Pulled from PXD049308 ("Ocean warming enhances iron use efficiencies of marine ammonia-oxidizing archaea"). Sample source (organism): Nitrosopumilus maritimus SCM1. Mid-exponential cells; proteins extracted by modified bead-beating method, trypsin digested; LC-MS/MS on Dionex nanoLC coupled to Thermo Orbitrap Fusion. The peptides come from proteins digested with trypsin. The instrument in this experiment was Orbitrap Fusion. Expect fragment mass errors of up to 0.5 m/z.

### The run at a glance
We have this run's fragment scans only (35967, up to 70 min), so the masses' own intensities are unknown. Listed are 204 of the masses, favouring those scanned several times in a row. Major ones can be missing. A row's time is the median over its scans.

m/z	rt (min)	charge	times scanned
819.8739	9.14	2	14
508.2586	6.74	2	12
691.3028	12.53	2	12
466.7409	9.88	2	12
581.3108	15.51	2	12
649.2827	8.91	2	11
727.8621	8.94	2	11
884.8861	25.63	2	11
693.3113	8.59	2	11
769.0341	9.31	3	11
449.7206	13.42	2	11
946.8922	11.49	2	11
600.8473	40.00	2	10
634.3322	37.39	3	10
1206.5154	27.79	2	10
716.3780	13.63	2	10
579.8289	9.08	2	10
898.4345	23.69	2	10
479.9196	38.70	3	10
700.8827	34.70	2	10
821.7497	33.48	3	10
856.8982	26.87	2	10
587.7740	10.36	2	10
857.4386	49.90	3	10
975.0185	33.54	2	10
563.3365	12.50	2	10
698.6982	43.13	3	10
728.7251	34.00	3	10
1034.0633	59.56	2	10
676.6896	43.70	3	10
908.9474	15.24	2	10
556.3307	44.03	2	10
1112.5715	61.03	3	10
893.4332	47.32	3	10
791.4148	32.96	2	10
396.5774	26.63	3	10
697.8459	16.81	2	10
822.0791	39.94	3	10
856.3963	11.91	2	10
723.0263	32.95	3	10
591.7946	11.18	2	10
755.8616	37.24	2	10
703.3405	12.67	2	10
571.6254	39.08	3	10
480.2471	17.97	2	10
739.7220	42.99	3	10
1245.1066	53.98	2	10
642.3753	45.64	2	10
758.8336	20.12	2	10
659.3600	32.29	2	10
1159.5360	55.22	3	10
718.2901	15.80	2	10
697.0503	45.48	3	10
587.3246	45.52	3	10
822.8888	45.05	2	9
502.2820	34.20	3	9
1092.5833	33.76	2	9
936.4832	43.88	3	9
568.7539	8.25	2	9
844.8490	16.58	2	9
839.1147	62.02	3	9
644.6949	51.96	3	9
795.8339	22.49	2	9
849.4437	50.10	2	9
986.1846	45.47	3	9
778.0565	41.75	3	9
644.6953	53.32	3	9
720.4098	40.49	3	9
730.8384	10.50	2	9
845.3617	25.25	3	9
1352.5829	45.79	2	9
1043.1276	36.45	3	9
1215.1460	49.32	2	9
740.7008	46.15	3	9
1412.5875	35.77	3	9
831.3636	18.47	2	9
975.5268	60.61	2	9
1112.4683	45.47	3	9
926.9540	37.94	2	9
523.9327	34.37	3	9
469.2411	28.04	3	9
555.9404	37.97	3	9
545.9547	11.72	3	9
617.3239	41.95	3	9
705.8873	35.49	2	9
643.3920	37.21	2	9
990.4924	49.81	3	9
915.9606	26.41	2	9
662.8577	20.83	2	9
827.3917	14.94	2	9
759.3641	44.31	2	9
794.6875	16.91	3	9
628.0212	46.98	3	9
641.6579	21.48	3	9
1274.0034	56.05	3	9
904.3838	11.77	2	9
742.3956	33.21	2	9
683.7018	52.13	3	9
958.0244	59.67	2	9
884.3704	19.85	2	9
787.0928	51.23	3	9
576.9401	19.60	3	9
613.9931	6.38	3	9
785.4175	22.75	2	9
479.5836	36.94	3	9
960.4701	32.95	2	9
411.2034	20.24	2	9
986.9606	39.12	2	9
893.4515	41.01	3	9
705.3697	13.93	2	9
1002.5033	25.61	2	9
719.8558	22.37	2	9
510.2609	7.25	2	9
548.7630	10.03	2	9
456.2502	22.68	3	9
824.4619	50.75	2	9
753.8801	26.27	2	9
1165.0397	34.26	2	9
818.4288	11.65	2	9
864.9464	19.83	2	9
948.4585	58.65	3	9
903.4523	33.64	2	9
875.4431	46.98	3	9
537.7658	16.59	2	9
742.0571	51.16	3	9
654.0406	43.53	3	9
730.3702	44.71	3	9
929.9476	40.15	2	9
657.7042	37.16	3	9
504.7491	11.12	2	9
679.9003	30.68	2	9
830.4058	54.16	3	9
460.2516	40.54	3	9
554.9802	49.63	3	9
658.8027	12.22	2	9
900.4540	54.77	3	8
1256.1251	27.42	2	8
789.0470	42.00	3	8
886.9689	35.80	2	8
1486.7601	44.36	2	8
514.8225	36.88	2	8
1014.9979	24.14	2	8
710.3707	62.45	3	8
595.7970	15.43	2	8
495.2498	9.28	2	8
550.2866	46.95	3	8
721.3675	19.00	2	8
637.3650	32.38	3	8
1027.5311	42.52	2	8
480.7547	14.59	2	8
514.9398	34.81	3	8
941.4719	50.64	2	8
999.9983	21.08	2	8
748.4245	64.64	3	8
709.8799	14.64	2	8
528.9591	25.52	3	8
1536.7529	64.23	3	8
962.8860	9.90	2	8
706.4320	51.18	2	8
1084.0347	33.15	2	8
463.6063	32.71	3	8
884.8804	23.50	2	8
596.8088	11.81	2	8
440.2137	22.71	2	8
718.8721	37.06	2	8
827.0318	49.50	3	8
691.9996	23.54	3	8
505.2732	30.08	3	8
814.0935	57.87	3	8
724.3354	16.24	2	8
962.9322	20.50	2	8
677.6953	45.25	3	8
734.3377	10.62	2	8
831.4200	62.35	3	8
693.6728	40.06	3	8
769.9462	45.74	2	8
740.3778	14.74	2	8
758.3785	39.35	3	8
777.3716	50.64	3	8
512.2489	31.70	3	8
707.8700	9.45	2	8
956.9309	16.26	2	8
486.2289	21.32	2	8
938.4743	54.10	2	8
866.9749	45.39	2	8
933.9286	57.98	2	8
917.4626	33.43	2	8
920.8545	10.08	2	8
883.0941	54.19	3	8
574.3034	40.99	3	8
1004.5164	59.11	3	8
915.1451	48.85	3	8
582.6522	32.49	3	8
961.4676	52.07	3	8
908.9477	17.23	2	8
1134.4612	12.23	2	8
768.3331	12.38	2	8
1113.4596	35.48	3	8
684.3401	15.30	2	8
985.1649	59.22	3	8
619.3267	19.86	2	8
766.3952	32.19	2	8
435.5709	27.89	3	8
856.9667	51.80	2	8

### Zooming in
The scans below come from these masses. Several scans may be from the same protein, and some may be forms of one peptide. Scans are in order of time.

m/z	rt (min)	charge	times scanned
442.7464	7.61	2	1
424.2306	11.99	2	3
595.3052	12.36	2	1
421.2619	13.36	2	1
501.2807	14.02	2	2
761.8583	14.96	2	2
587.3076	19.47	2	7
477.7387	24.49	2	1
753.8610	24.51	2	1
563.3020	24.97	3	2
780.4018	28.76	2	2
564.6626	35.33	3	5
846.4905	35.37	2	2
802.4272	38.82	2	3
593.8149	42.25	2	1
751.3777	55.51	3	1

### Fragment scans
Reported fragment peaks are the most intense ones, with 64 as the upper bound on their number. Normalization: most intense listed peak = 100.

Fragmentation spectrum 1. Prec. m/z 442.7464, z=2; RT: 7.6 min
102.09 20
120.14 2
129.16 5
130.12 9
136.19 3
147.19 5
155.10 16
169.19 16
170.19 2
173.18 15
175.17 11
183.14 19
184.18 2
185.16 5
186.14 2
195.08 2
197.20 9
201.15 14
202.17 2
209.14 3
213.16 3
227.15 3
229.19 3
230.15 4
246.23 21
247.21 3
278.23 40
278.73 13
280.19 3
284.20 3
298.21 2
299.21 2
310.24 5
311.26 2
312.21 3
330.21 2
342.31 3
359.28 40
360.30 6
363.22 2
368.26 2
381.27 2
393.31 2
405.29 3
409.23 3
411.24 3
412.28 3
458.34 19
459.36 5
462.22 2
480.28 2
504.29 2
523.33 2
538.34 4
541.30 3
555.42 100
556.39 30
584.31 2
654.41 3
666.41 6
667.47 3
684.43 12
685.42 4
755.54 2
Proposed peptide: EAEPVIAR (99%)
Fragment assignments: y5 = 555.42; y5^2 = 278.23; y3 = 359.28; y5 M+1 = 556.39; y2 = 246.23; a1 = 102.09; b2-18 = 183.14; y4 = 458.34; a2 = 173.18; b2 = 201.15; y6 = 684.43; y1 = 175.17; y6-18 = 666.41; y3 M+1 = 360.30; y4 M+1 = 459.36; y6 M+1 = 685.42; y5-17 = 538.34; b3-18 = 312.21; y2-17 = 229.19; b4-18 = 409.23; y3-17 = 342.31; y7 = 755.54; b3 = 330.21

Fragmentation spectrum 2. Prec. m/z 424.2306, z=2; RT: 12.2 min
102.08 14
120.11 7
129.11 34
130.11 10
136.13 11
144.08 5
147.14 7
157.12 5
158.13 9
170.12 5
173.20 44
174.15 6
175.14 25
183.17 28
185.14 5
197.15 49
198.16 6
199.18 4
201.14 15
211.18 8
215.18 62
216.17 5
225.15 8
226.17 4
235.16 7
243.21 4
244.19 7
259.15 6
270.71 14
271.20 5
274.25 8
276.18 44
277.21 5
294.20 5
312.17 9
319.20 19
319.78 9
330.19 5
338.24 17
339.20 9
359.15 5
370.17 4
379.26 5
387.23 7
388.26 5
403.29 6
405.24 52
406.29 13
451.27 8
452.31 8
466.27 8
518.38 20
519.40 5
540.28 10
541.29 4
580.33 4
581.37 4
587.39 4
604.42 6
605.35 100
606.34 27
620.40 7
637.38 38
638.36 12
Proposed peptide: EISLETR (99%)
Fragment assignments: y5 = 605.35; a2 = 215.18; y3 = 405.24; y2 = 276.18; y5 M+1 = 606.34; y1 = 175.14; y4 = 518.38; a1 = 102.08; y3 M+1 = 406.29; b3-18 = 312.17; y1-17 = 158.13; b2-18 = 225.15; y3-18 = 387.23; y2-17 = 259.15; y1-18 = 157.12; y4 M+1 = 519.40; b3 = 330.19; b2 = 243.21; y5-18 = 587.39

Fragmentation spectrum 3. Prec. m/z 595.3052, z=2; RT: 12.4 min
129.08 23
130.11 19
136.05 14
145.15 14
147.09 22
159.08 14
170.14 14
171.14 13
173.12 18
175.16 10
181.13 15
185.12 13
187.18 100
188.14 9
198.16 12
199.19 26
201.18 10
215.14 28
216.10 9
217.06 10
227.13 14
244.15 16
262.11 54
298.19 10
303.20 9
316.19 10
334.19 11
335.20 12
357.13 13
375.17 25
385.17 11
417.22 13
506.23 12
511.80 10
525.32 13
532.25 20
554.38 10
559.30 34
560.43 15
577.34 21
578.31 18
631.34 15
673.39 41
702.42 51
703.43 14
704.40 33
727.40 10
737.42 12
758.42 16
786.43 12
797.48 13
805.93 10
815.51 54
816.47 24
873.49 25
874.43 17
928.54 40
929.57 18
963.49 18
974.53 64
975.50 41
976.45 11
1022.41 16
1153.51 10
Proposed peptide: NM(ox)ILAVDNQR (99%)
Fragment assignments: b2 = 262.11; y7 = 815.51; y6 = 702.42; y8 = 928.54; b5 = 559.30; b3 = 375.17; y7 M+1 = 816.47; y4 = 532.25; y8 M+1 = 929.57; b2-18 = 244.15; y5 = 631.34; b5 M+1 = 560.43; y6 M+1 = 703.43; y7-18 = 797.48; b3-18 = 357.13; y3 = 417.22; y5^2 = 316.19; y1 = 175.16; y2 = 303.20

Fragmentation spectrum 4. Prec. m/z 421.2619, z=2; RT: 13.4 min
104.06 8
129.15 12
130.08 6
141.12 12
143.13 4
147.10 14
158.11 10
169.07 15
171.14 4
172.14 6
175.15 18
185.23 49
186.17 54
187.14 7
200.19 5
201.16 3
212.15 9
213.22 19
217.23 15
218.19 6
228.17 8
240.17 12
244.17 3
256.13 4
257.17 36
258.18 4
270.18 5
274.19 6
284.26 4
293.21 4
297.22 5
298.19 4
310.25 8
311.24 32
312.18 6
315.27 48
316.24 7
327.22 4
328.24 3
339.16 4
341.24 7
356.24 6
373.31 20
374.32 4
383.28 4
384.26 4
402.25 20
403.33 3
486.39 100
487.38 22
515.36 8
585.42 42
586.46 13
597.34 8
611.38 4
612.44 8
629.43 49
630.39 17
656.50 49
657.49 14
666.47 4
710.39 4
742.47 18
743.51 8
Proposed peptide: VLNLSPAK (99%)
Fragment assignments: a2 = 185.23; y6 = 629.43; y3 = 315.27; y4 = 402.25; b2 = 213.22; y7 = 742.47; y6 M+1 = 630.39; y1 = 147.10; y1-18 = 129.15; y5 = 515.36; y6-17 = 612.44; y7 M+1 = 743.51; b3-17 = 310.25; y2 = 218.19; y2-18 = 200.19; y3-18 = 297.22; b3 = 327.22; y6-18 = 611.38; y4 M+1 = 403.33

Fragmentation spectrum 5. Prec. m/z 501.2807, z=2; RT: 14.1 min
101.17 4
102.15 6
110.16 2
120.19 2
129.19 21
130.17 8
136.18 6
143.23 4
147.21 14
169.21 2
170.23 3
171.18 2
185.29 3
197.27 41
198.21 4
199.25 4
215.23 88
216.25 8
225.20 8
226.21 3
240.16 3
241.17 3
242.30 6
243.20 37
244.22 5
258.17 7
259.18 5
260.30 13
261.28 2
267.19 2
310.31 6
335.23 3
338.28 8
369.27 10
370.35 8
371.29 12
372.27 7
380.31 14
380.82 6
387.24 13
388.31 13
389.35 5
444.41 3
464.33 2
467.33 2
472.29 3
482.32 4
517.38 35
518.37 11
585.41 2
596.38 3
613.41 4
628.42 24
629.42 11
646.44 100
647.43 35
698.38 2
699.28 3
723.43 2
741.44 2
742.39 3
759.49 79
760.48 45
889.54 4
Proposed peptide: EIIEEQIK (99%)
Fragment assignments: y5 = 646.44; a2 = 215.23; y6 = 759.49; y6 M+1 = 760.48; b2 = 243.20; y4 = 517.38; y5 M+1 = 647.43; y5-18 = 628.42; y1-18 = 129.19; y1 = 147.21; y6^2 = 380.31; y3 = 388.31; y2 = 260.30; y3-17 or y6-18^2 = 371.29; y4 M+1 = 518.37; b2-18 = 225.20; b3-18 = 338.28; y2-18 = 242.30; a1 = 102.15; b5-18 = 596.38; b6 = 742.39; b4-18 = 467.33; y6-18 = 741.44

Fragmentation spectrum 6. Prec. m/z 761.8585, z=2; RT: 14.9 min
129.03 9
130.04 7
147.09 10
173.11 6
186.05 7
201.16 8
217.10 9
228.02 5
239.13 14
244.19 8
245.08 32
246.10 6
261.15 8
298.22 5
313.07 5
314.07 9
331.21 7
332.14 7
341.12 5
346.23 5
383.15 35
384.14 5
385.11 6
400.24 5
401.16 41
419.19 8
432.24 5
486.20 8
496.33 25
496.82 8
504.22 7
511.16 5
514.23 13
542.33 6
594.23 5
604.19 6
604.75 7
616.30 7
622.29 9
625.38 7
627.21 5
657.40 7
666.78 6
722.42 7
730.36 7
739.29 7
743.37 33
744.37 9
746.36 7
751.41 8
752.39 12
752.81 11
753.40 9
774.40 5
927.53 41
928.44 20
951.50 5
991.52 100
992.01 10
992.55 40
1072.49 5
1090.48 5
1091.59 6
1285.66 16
Proposed peptide: DESSIPNM(ox)ISQSAK (99%)
Fragment assignments: y9 = 991.52; b4-18 = 401.16; b7 = 743.37; b2 = 245.08; y9^2 = 496.33; b5-18 = 514.23; precursor-18^2 = 752.81; y1 = 147.09; b7 M+1 = 744.37; y1-18 = 129.03; b3-18 = 314.07; a2 = 217.10; b4 = 419.19; y2-17 = 201.16; b3 = 332.14; a5 = 504.22; y6-17 = 616.30; b10-18 = 1072.49; b10 = 1090.48

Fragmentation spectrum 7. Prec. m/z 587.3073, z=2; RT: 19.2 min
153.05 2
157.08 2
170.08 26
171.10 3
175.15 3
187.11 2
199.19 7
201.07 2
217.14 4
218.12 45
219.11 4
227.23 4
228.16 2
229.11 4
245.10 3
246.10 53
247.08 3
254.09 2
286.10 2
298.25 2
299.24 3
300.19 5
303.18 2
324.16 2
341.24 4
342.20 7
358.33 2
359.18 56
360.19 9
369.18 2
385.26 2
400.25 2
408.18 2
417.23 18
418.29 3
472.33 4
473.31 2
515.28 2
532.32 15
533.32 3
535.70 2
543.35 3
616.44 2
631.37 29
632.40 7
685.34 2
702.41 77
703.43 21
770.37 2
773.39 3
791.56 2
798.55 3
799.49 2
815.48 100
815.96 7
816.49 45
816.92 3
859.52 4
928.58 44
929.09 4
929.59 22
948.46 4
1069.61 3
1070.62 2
Relative to scan 3, this peptide measures about 16.00 Da lighter. Shared peaks include scan 3's y1, y2, y3, y4, y5, y6, y7 and y8. Moved by the same mass: scan 3's b2 to 246.10, b3 to 359.18, b5 to 543.35.
Proposed peptide: NMILAVDNQR (99%)
Fragment assignments: y7 = 815.48; y6 = 702.41; b3 = 359.18; b2 = 246.10; a2 = 218.12; y8 = 928.58; y5 = 631.37; y6 M+1 = 703.43; y3 = 417.23; y4 = 532.32; b3 M+1 = 360.19; b3-17 = 342.20; y5 M+1 = 632.40; b3-18 = 341.24; b4 = 472.33; b2-17 = 229.11; b5 = 543.35; y4 M+1 = 533.32; y7-17 = 798.55; y1 = 175.15; y3 M+1 = 418.29; y3-17 = 400.25; y2 = 303.18; y7-17 M+1 = 799.49

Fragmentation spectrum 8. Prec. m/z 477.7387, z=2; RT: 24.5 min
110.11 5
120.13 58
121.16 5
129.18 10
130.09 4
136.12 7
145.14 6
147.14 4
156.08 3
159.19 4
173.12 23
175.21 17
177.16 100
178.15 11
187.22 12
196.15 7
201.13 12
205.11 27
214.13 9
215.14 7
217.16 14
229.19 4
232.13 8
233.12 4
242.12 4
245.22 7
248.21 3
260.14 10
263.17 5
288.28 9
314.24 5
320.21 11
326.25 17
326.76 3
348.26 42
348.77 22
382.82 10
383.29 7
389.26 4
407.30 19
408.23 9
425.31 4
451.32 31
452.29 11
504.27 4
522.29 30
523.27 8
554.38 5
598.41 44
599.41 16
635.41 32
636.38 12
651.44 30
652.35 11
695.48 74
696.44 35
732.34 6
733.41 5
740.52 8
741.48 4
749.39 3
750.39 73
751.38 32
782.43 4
Proposed peptide: DGSPFYLR (99%)
Fragment assignments: y5 = 695.48; imm. F = 120.13; y4 = 598.41; y5^2 = 348.26; y5 M+1 = 696.44; y3 = 451.32; b2 = 173.12; y1 = 175.21; y4 M+1 = 599.41; y3 M+1 = 452.29; y6-18^2 = 382.82; b3 = 260.14; y2 = 288.28; a3 = 232.13; imm. Y = 136.12; a2 = 145.14; b5 = 504.27; b3-18 = 242.12; y6 = 782.43

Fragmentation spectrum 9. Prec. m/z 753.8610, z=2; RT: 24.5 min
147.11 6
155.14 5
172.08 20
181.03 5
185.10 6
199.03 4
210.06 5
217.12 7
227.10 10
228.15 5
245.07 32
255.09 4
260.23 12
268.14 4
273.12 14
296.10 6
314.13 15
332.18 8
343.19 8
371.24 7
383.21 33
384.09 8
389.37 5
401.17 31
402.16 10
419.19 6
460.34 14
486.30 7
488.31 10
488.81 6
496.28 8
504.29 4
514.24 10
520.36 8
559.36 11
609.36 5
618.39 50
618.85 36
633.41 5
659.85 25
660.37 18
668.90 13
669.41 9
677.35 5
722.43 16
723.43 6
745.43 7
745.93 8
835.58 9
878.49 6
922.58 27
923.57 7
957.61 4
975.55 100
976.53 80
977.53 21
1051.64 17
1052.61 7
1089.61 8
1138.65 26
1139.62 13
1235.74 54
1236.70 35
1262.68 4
Against scan 6, this peptide measures about 16.00 Da lighter. Recurring here: scan 6's b2, b3, b4 and y1. Shifted by that mass, divided by the ion's charge: scan 6's y9 to 975.55, y9^2 to 488.31.
Proposed peptide: DESSIPNMISQSAK (99%)
Fragment assignments: y9 = 975.55; y9 M+1 = 976.53; b2 = 245.07; b4-18 = 401.17; b3-18 = 314.13; b2-18 = 227.10; b5-18 = 514.24; y9^2 = 488.31; b4-18 M+1 = 402.16; y5 = 520.36; b3 = 332.18; a2 = 217.12; b4 = 419.19; y8 = 878.49; y1 = 147.11; y6 = 633.41; a5 = 504.29; y9-18 = 957.61; y12 = 1262.68

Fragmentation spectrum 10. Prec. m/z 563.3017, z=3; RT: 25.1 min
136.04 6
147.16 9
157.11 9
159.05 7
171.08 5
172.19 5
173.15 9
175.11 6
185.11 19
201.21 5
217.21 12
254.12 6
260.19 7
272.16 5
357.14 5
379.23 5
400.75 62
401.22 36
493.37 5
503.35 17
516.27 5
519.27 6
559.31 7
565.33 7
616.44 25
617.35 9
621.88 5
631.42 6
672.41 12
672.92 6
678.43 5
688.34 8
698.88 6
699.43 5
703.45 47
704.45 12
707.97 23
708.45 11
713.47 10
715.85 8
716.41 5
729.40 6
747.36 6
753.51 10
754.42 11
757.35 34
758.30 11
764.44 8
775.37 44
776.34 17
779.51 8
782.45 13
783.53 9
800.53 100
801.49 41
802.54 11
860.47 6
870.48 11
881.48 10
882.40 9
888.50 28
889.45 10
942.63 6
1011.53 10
Proposed peptide: KLDSDESIPSLSQIR (99%)
Fragment assignments: y7 = 800.53; y7^2 = 400.75; y6 = 703.45; b7 = 775.37; y7 M+1 = 801.49; b14^2 = 757.35; b8 = 888.50; y5 = 616.44; y4 = 503.35; b7 M+1 = 776.34; y6 M+1 = 704.45; b8-18 = 870.48; b8 M+1 = 889.45; y1-18 = 157.11; y5 M+1 = 617.35; b6 = 688.34; y10^2 = 565.33; b5 = 559.31; y1 = 175.11; b3 = 357.14; b9^2 = 493.37; b7-18^2 = 379.23

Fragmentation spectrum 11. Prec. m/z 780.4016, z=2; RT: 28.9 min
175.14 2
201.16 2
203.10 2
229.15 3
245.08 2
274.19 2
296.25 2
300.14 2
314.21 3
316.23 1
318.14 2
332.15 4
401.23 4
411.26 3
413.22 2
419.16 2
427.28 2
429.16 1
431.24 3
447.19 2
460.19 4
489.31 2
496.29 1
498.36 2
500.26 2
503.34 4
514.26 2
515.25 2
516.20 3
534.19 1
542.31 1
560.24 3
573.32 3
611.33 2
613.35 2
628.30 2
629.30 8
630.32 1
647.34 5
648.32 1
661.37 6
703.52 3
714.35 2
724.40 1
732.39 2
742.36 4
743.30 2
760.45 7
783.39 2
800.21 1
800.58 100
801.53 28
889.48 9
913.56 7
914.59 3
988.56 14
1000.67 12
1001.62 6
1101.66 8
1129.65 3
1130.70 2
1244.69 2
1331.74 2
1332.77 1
Against scan 10, the neutral mass is about 128.09 Da lighter. Recurring here: that scan's y1, y4, y6 and y7. Moved by the same mass: that scan's b3 to 229.15 (b2 here), b5 to 431.24 (b4 here), b6 to 560.24 (b5 here), b7 to 647.34 (b6 here), b8 to 760.45 (b7 here).
Proposed peptide: LDSDESIPSLSQIR (99%)
Fragment assignments: y7 = 800.58; y7 M+1 = 801.53; y9 = 1000.67; b6-18 = 629.30; b7 = 760.45; y8 = 913.56; y9 M+1 = 1001.62; b6 = 647.34; b7-18 = 742.36; y4 = 503.34; b4 = 431.24; y10 = 1129.65; y6 = 703.52; b2 = 229.15; y8 M+1 = 914.59; b5 = 560.24; y12 = 1331.74; y1 = 175.14; a2 = 201.16; b4-18 = 413.22; y10 M+1 = 1130.70; b7-18 M+1 = 743.30; b6-18 M+1 = 630.32; y12 M+1 = 1332.77; b6 M+1 = 648.32

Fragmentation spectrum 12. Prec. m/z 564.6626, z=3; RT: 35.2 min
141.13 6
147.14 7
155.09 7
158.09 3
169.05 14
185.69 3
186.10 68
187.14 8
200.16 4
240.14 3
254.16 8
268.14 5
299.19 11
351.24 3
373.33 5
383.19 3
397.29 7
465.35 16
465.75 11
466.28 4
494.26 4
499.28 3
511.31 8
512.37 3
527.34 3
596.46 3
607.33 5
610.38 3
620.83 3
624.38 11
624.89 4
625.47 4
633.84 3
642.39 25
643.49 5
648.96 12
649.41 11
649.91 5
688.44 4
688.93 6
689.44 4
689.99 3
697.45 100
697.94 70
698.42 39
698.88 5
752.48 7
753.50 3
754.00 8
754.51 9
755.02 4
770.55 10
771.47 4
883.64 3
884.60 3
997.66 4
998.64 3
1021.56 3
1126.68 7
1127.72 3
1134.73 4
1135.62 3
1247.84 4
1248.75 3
Proposed peptide: ANLPGIENLKPGDLIK (99%)
Fragment assignments: y13^2 = 697.45; b2 = 186.10; y6 = 642.39; y13^3 = 465.35; b2-17 = 169.05; y12^2 = 648.96; b3 = 299.19; y6-18 = 624.38; y7 = 770.55; y14^2 = 754.00; y1 = 147.14; y10 = 1126.68; y7-18 = 752.48; y6 M+1 = 643.49; y3 = 373.33; y9 = 997.66; y7 M+1 = 771.47; y8 = 883.64; a2 = 158.09; y10 M+1 = 1127.72; y9 M+1 = 998.64; y9^2 = 499.28; y5-18 = 527.34

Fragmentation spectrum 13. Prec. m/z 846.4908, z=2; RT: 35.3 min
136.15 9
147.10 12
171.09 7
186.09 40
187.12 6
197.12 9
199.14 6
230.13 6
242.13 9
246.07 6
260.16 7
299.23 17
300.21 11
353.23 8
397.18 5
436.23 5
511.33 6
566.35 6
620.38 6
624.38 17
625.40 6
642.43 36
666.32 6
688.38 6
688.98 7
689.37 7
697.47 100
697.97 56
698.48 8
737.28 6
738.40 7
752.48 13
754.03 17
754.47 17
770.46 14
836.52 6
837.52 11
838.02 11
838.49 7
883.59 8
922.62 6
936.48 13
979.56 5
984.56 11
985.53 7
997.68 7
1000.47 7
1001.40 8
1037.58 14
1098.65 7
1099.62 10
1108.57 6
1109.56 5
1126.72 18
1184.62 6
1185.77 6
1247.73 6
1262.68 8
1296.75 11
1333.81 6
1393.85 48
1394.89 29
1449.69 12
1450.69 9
Same neutral mass as scan 12, at another charge and at about the same time. The peaks in common include that scan's y1, y6, y7, y8, y9, y10, y13^2 and y14^2.
Proposed peptide: ANLPGIENLKPGDLIK (99%)
Fragment assignments: y13^2 = 697.47; y13 = 1393.85; b2 = 186.09; y6 = 642.43; y13 M+1 = 1394.89; y10 = 1126.72; y6-18 = 624.38; b3 = 299.23; y14^2 = 754.03; y7 = 770.46; y7-18 = 752.48; y1 = 147.10; y12 = 1296.75; precursor-18^2 = 837.52; y2-18 = 242.13; y8 = 883.59; y9 = 997.68; y2 = 260.16; y13-18^2 = 688.38; y11^2 = 620.38; b6 = 566.35; b9 = 922.62; y10-18 = 1108.57; b5-17 = 436.23; y9-18 = 979.56

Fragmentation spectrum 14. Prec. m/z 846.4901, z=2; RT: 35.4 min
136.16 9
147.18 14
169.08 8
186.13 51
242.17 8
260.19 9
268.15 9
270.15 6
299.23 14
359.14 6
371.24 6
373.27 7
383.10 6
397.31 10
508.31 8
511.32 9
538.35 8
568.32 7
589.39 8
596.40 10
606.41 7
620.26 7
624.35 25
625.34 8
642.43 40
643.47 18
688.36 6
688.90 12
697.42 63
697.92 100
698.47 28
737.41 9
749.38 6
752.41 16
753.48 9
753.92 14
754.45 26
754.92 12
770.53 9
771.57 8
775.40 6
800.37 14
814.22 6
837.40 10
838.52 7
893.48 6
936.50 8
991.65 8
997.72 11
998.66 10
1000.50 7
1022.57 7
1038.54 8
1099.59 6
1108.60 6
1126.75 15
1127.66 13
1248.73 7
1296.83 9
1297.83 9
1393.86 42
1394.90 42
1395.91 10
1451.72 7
Same neutral mass as scan 12, at another charge and at about the same time. The peaks in common include scan 12's y1, y3, y6, y7, y9, y10, y13^2 and y14^2.
Proposed peptide: ANLPGIENLKPGDLIK (99%)
Fragment assignments: y13^2 = 697.42; b2 = 186.13; y13 = 1393.86; y13 M+1 = 1394.90; y6 = 642.43; y6-18 = 624.35; y6 M+1 = 643.47; y10 = 1126.75; y14^2 = 753.92; b3 = 299.23; y1 = 147.18; y10 M+1 = 1127.66; y9 = 997.72; precursor-18^2 = 837.40; y7 = 770.53; y12 = 1296.83; y2 = 260.19; y12 M+1 = 1297.83; y6-18 M+1 = 625.34; a6 = 538.35; b2-17 = 169.08; y2-18 = 242.17; y3 = 373.27; a10 = 1022.57; y10-18 = 1108.60

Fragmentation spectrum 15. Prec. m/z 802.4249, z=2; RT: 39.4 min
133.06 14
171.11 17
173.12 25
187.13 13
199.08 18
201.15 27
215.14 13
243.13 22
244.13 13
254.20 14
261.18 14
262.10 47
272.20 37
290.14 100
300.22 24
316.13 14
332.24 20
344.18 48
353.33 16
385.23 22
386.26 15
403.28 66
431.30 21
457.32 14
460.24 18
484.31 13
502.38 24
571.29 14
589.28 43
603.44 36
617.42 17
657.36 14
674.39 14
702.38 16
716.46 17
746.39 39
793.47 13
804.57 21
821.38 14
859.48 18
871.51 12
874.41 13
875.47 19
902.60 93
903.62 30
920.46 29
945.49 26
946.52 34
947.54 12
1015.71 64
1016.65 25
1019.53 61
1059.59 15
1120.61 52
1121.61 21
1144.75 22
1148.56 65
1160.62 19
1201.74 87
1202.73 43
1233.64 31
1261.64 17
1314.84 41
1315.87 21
Proposed peptide: C(cam)ELGEIVSITGLNAK (98%)
Fragment assignments: b2 = 290.14; y9 = 902.60; y12 = 1201.74; b3 = 403.28; y10 = 1015.71; a2 = 262.10; b5 = 589.28; y12 M+1 = 1202.73; y13 = 1314.84; b2-18 = 272.20; y6 = 603.44; y9 M+1 = 903.62; y2-17 = 201.15; y10 M+1 = 1016.65; y5 = 502.38; b3-18 = 385.23; y11 = 1144.75; y13 M+1 = 1315.87; y3 = 332.24; b4 = 460.24; y7 = 716.46; b6 = 702.38; a1 = 133.06; a6 = 674.39; b5-18 = 571.29; y5-18 = 484.31; precursor-18^2 = 793.47

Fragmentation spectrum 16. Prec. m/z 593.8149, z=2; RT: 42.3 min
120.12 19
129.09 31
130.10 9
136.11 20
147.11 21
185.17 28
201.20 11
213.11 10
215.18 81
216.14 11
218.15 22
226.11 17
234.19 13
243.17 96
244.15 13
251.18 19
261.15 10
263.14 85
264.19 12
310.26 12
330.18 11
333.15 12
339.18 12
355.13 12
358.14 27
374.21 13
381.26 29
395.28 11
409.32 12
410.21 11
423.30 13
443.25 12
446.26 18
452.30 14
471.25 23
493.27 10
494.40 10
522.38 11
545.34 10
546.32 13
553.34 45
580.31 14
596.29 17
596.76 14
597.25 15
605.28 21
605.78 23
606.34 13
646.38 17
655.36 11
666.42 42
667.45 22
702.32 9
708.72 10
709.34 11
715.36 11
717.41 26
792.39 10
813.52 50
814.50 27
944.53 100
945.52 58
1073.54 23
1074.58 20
Proposed peptide: IEMFLTAFSK (99%)
Fragment assignments: y8 = 944.53; b2 = 243.17; a2 = 215.18; y8 M+1 = 945.52; y7 = 813.52; y5 = 553.34; y6 = 666.42; y1-18 = 129.09; y3 = 381.26; y7 M+1 = 814.50; b6-18 = 717.41; y9 = 1073.54; y6 M+1 = 667.45; y1 = 147.11; imm. F = 120.12; y4 = 452.30; y2 = 234.19; b3 = 374.21; a4 = 493.27

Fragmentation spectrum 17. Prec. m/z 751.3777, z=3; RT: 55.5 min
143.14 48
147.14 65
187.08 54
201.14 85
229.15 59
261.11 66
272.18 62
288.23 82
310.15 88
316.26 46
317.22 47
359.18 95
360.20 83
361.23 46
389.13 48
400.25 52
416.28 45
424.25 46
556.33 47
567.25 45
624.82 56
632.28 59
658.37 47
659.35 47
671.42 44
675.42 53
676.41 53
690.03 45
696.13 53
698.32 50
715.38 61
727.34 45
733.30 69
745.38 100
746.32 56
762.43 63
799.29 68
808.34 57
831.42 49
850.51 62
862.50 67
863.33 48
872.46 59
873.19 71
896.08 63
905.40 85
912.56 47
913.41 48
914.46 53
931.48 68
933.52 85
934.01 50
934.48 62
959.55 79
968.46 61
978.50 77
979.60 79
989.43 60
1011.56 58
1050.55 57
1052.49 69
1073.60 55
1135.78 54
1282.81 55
Proposed peptide: SGNQGLEIHGNDATIIEIEGGK (99%)
Fragment assignments: y7 = 745.38; y17^2 = 905.40; y18^2 = 933.52; y9 = 959.55; b8 = 799.29; y3 = 261.11; y1 = 147.14; y6 = 632.28; y7 M+1 = 746.32; b14^2 = 698.32; y14^2 = 727.34

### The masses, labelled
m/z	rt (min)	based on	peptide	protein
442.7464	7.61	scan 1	EAEPVIAR	Nucleic acid binding OB-fold tRNA/helicase-type (A9A128)
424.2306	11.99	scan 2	EISLETR	Nucleic acid binding OB-fold tRNA/helicase-type (A9A128)
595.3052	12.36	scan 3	NM(ox)ILAVDNQR	Nucleic acid binding OB-fold tRNA/helicase-type (A9A128)
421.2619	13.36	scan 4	VLNLSPAK	Nucleic acid binding OB-fold tRNA/helicase-type (A9A128)
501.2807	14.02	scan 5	EIIEEQIK	Nucleic acid binding OB-fold tRNA/helicase-type (A9A128)
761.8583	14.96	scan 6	DESSIPNM(ox)ISQSAK	Nucleic acid binding OB-fold tRNA/helicase-type (A9A128)
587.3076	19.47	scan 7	NMILAVDNQR	Nucleic acid binding OB-fold tRNA/helicase-type (A9A128)
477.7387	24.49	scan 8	DGSPFYLR	Nucleic acid binding OB-fold tRNA/helicase-type (A9A128)
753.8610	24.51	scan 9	DESSIPNMISQSAK	Nucleic acid binding OB-fold tRNA/helicase-type (A9A128)
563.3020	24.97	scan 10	KLDSDESIPSLSQIR	Nucleic acid binding OB-fold tRNA/helicase-type (A9A128)
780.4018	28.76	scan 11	LDSDESIPSLSQIR	Nucleic acid binding OB-fold tRNA/helicase-type (A9A128)
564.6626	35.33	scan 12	ANLPGIENLKPGDLIK	Nucleic acid binding OB-fold tRNA/helicase-type (A9A128)
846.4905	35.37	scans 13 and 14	ANLPGIENLKPGDLIK	Nucleic acid binding OB-fold tRNA/helicase-type (A9A128)
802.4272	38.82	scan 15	C(cam)ELGEIVSITGLNAK	Nucleic acid binding OB-fold tRNA/helicase-type (A9A128)
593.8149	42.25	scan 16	IEMFLTAFSK	Nucleic acid binding OB-fold tRNA/helicase-type (A9A128)
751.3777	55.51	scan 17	SGNQGLEIHGNDATIIEIEGGK	Nucleic acid binding OB-fold tRNA/helicase-type (A9A128)

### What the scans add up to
- Scans 1, 2, 3, 4, 5, 6, 7, 8, 9, 10, 11, 12, 13, 14, 15, 16 and 17: 13 peptides of Nucleic acid binding OB-fold tRNA/helicase-type (Nmar_0089, A9A128). These scans cover residues 21-28, 75-89, 95-102, 123-138, 237-250, 260-289, 301-310, 353-367, 431-445 and 452-461 of its 466 residues.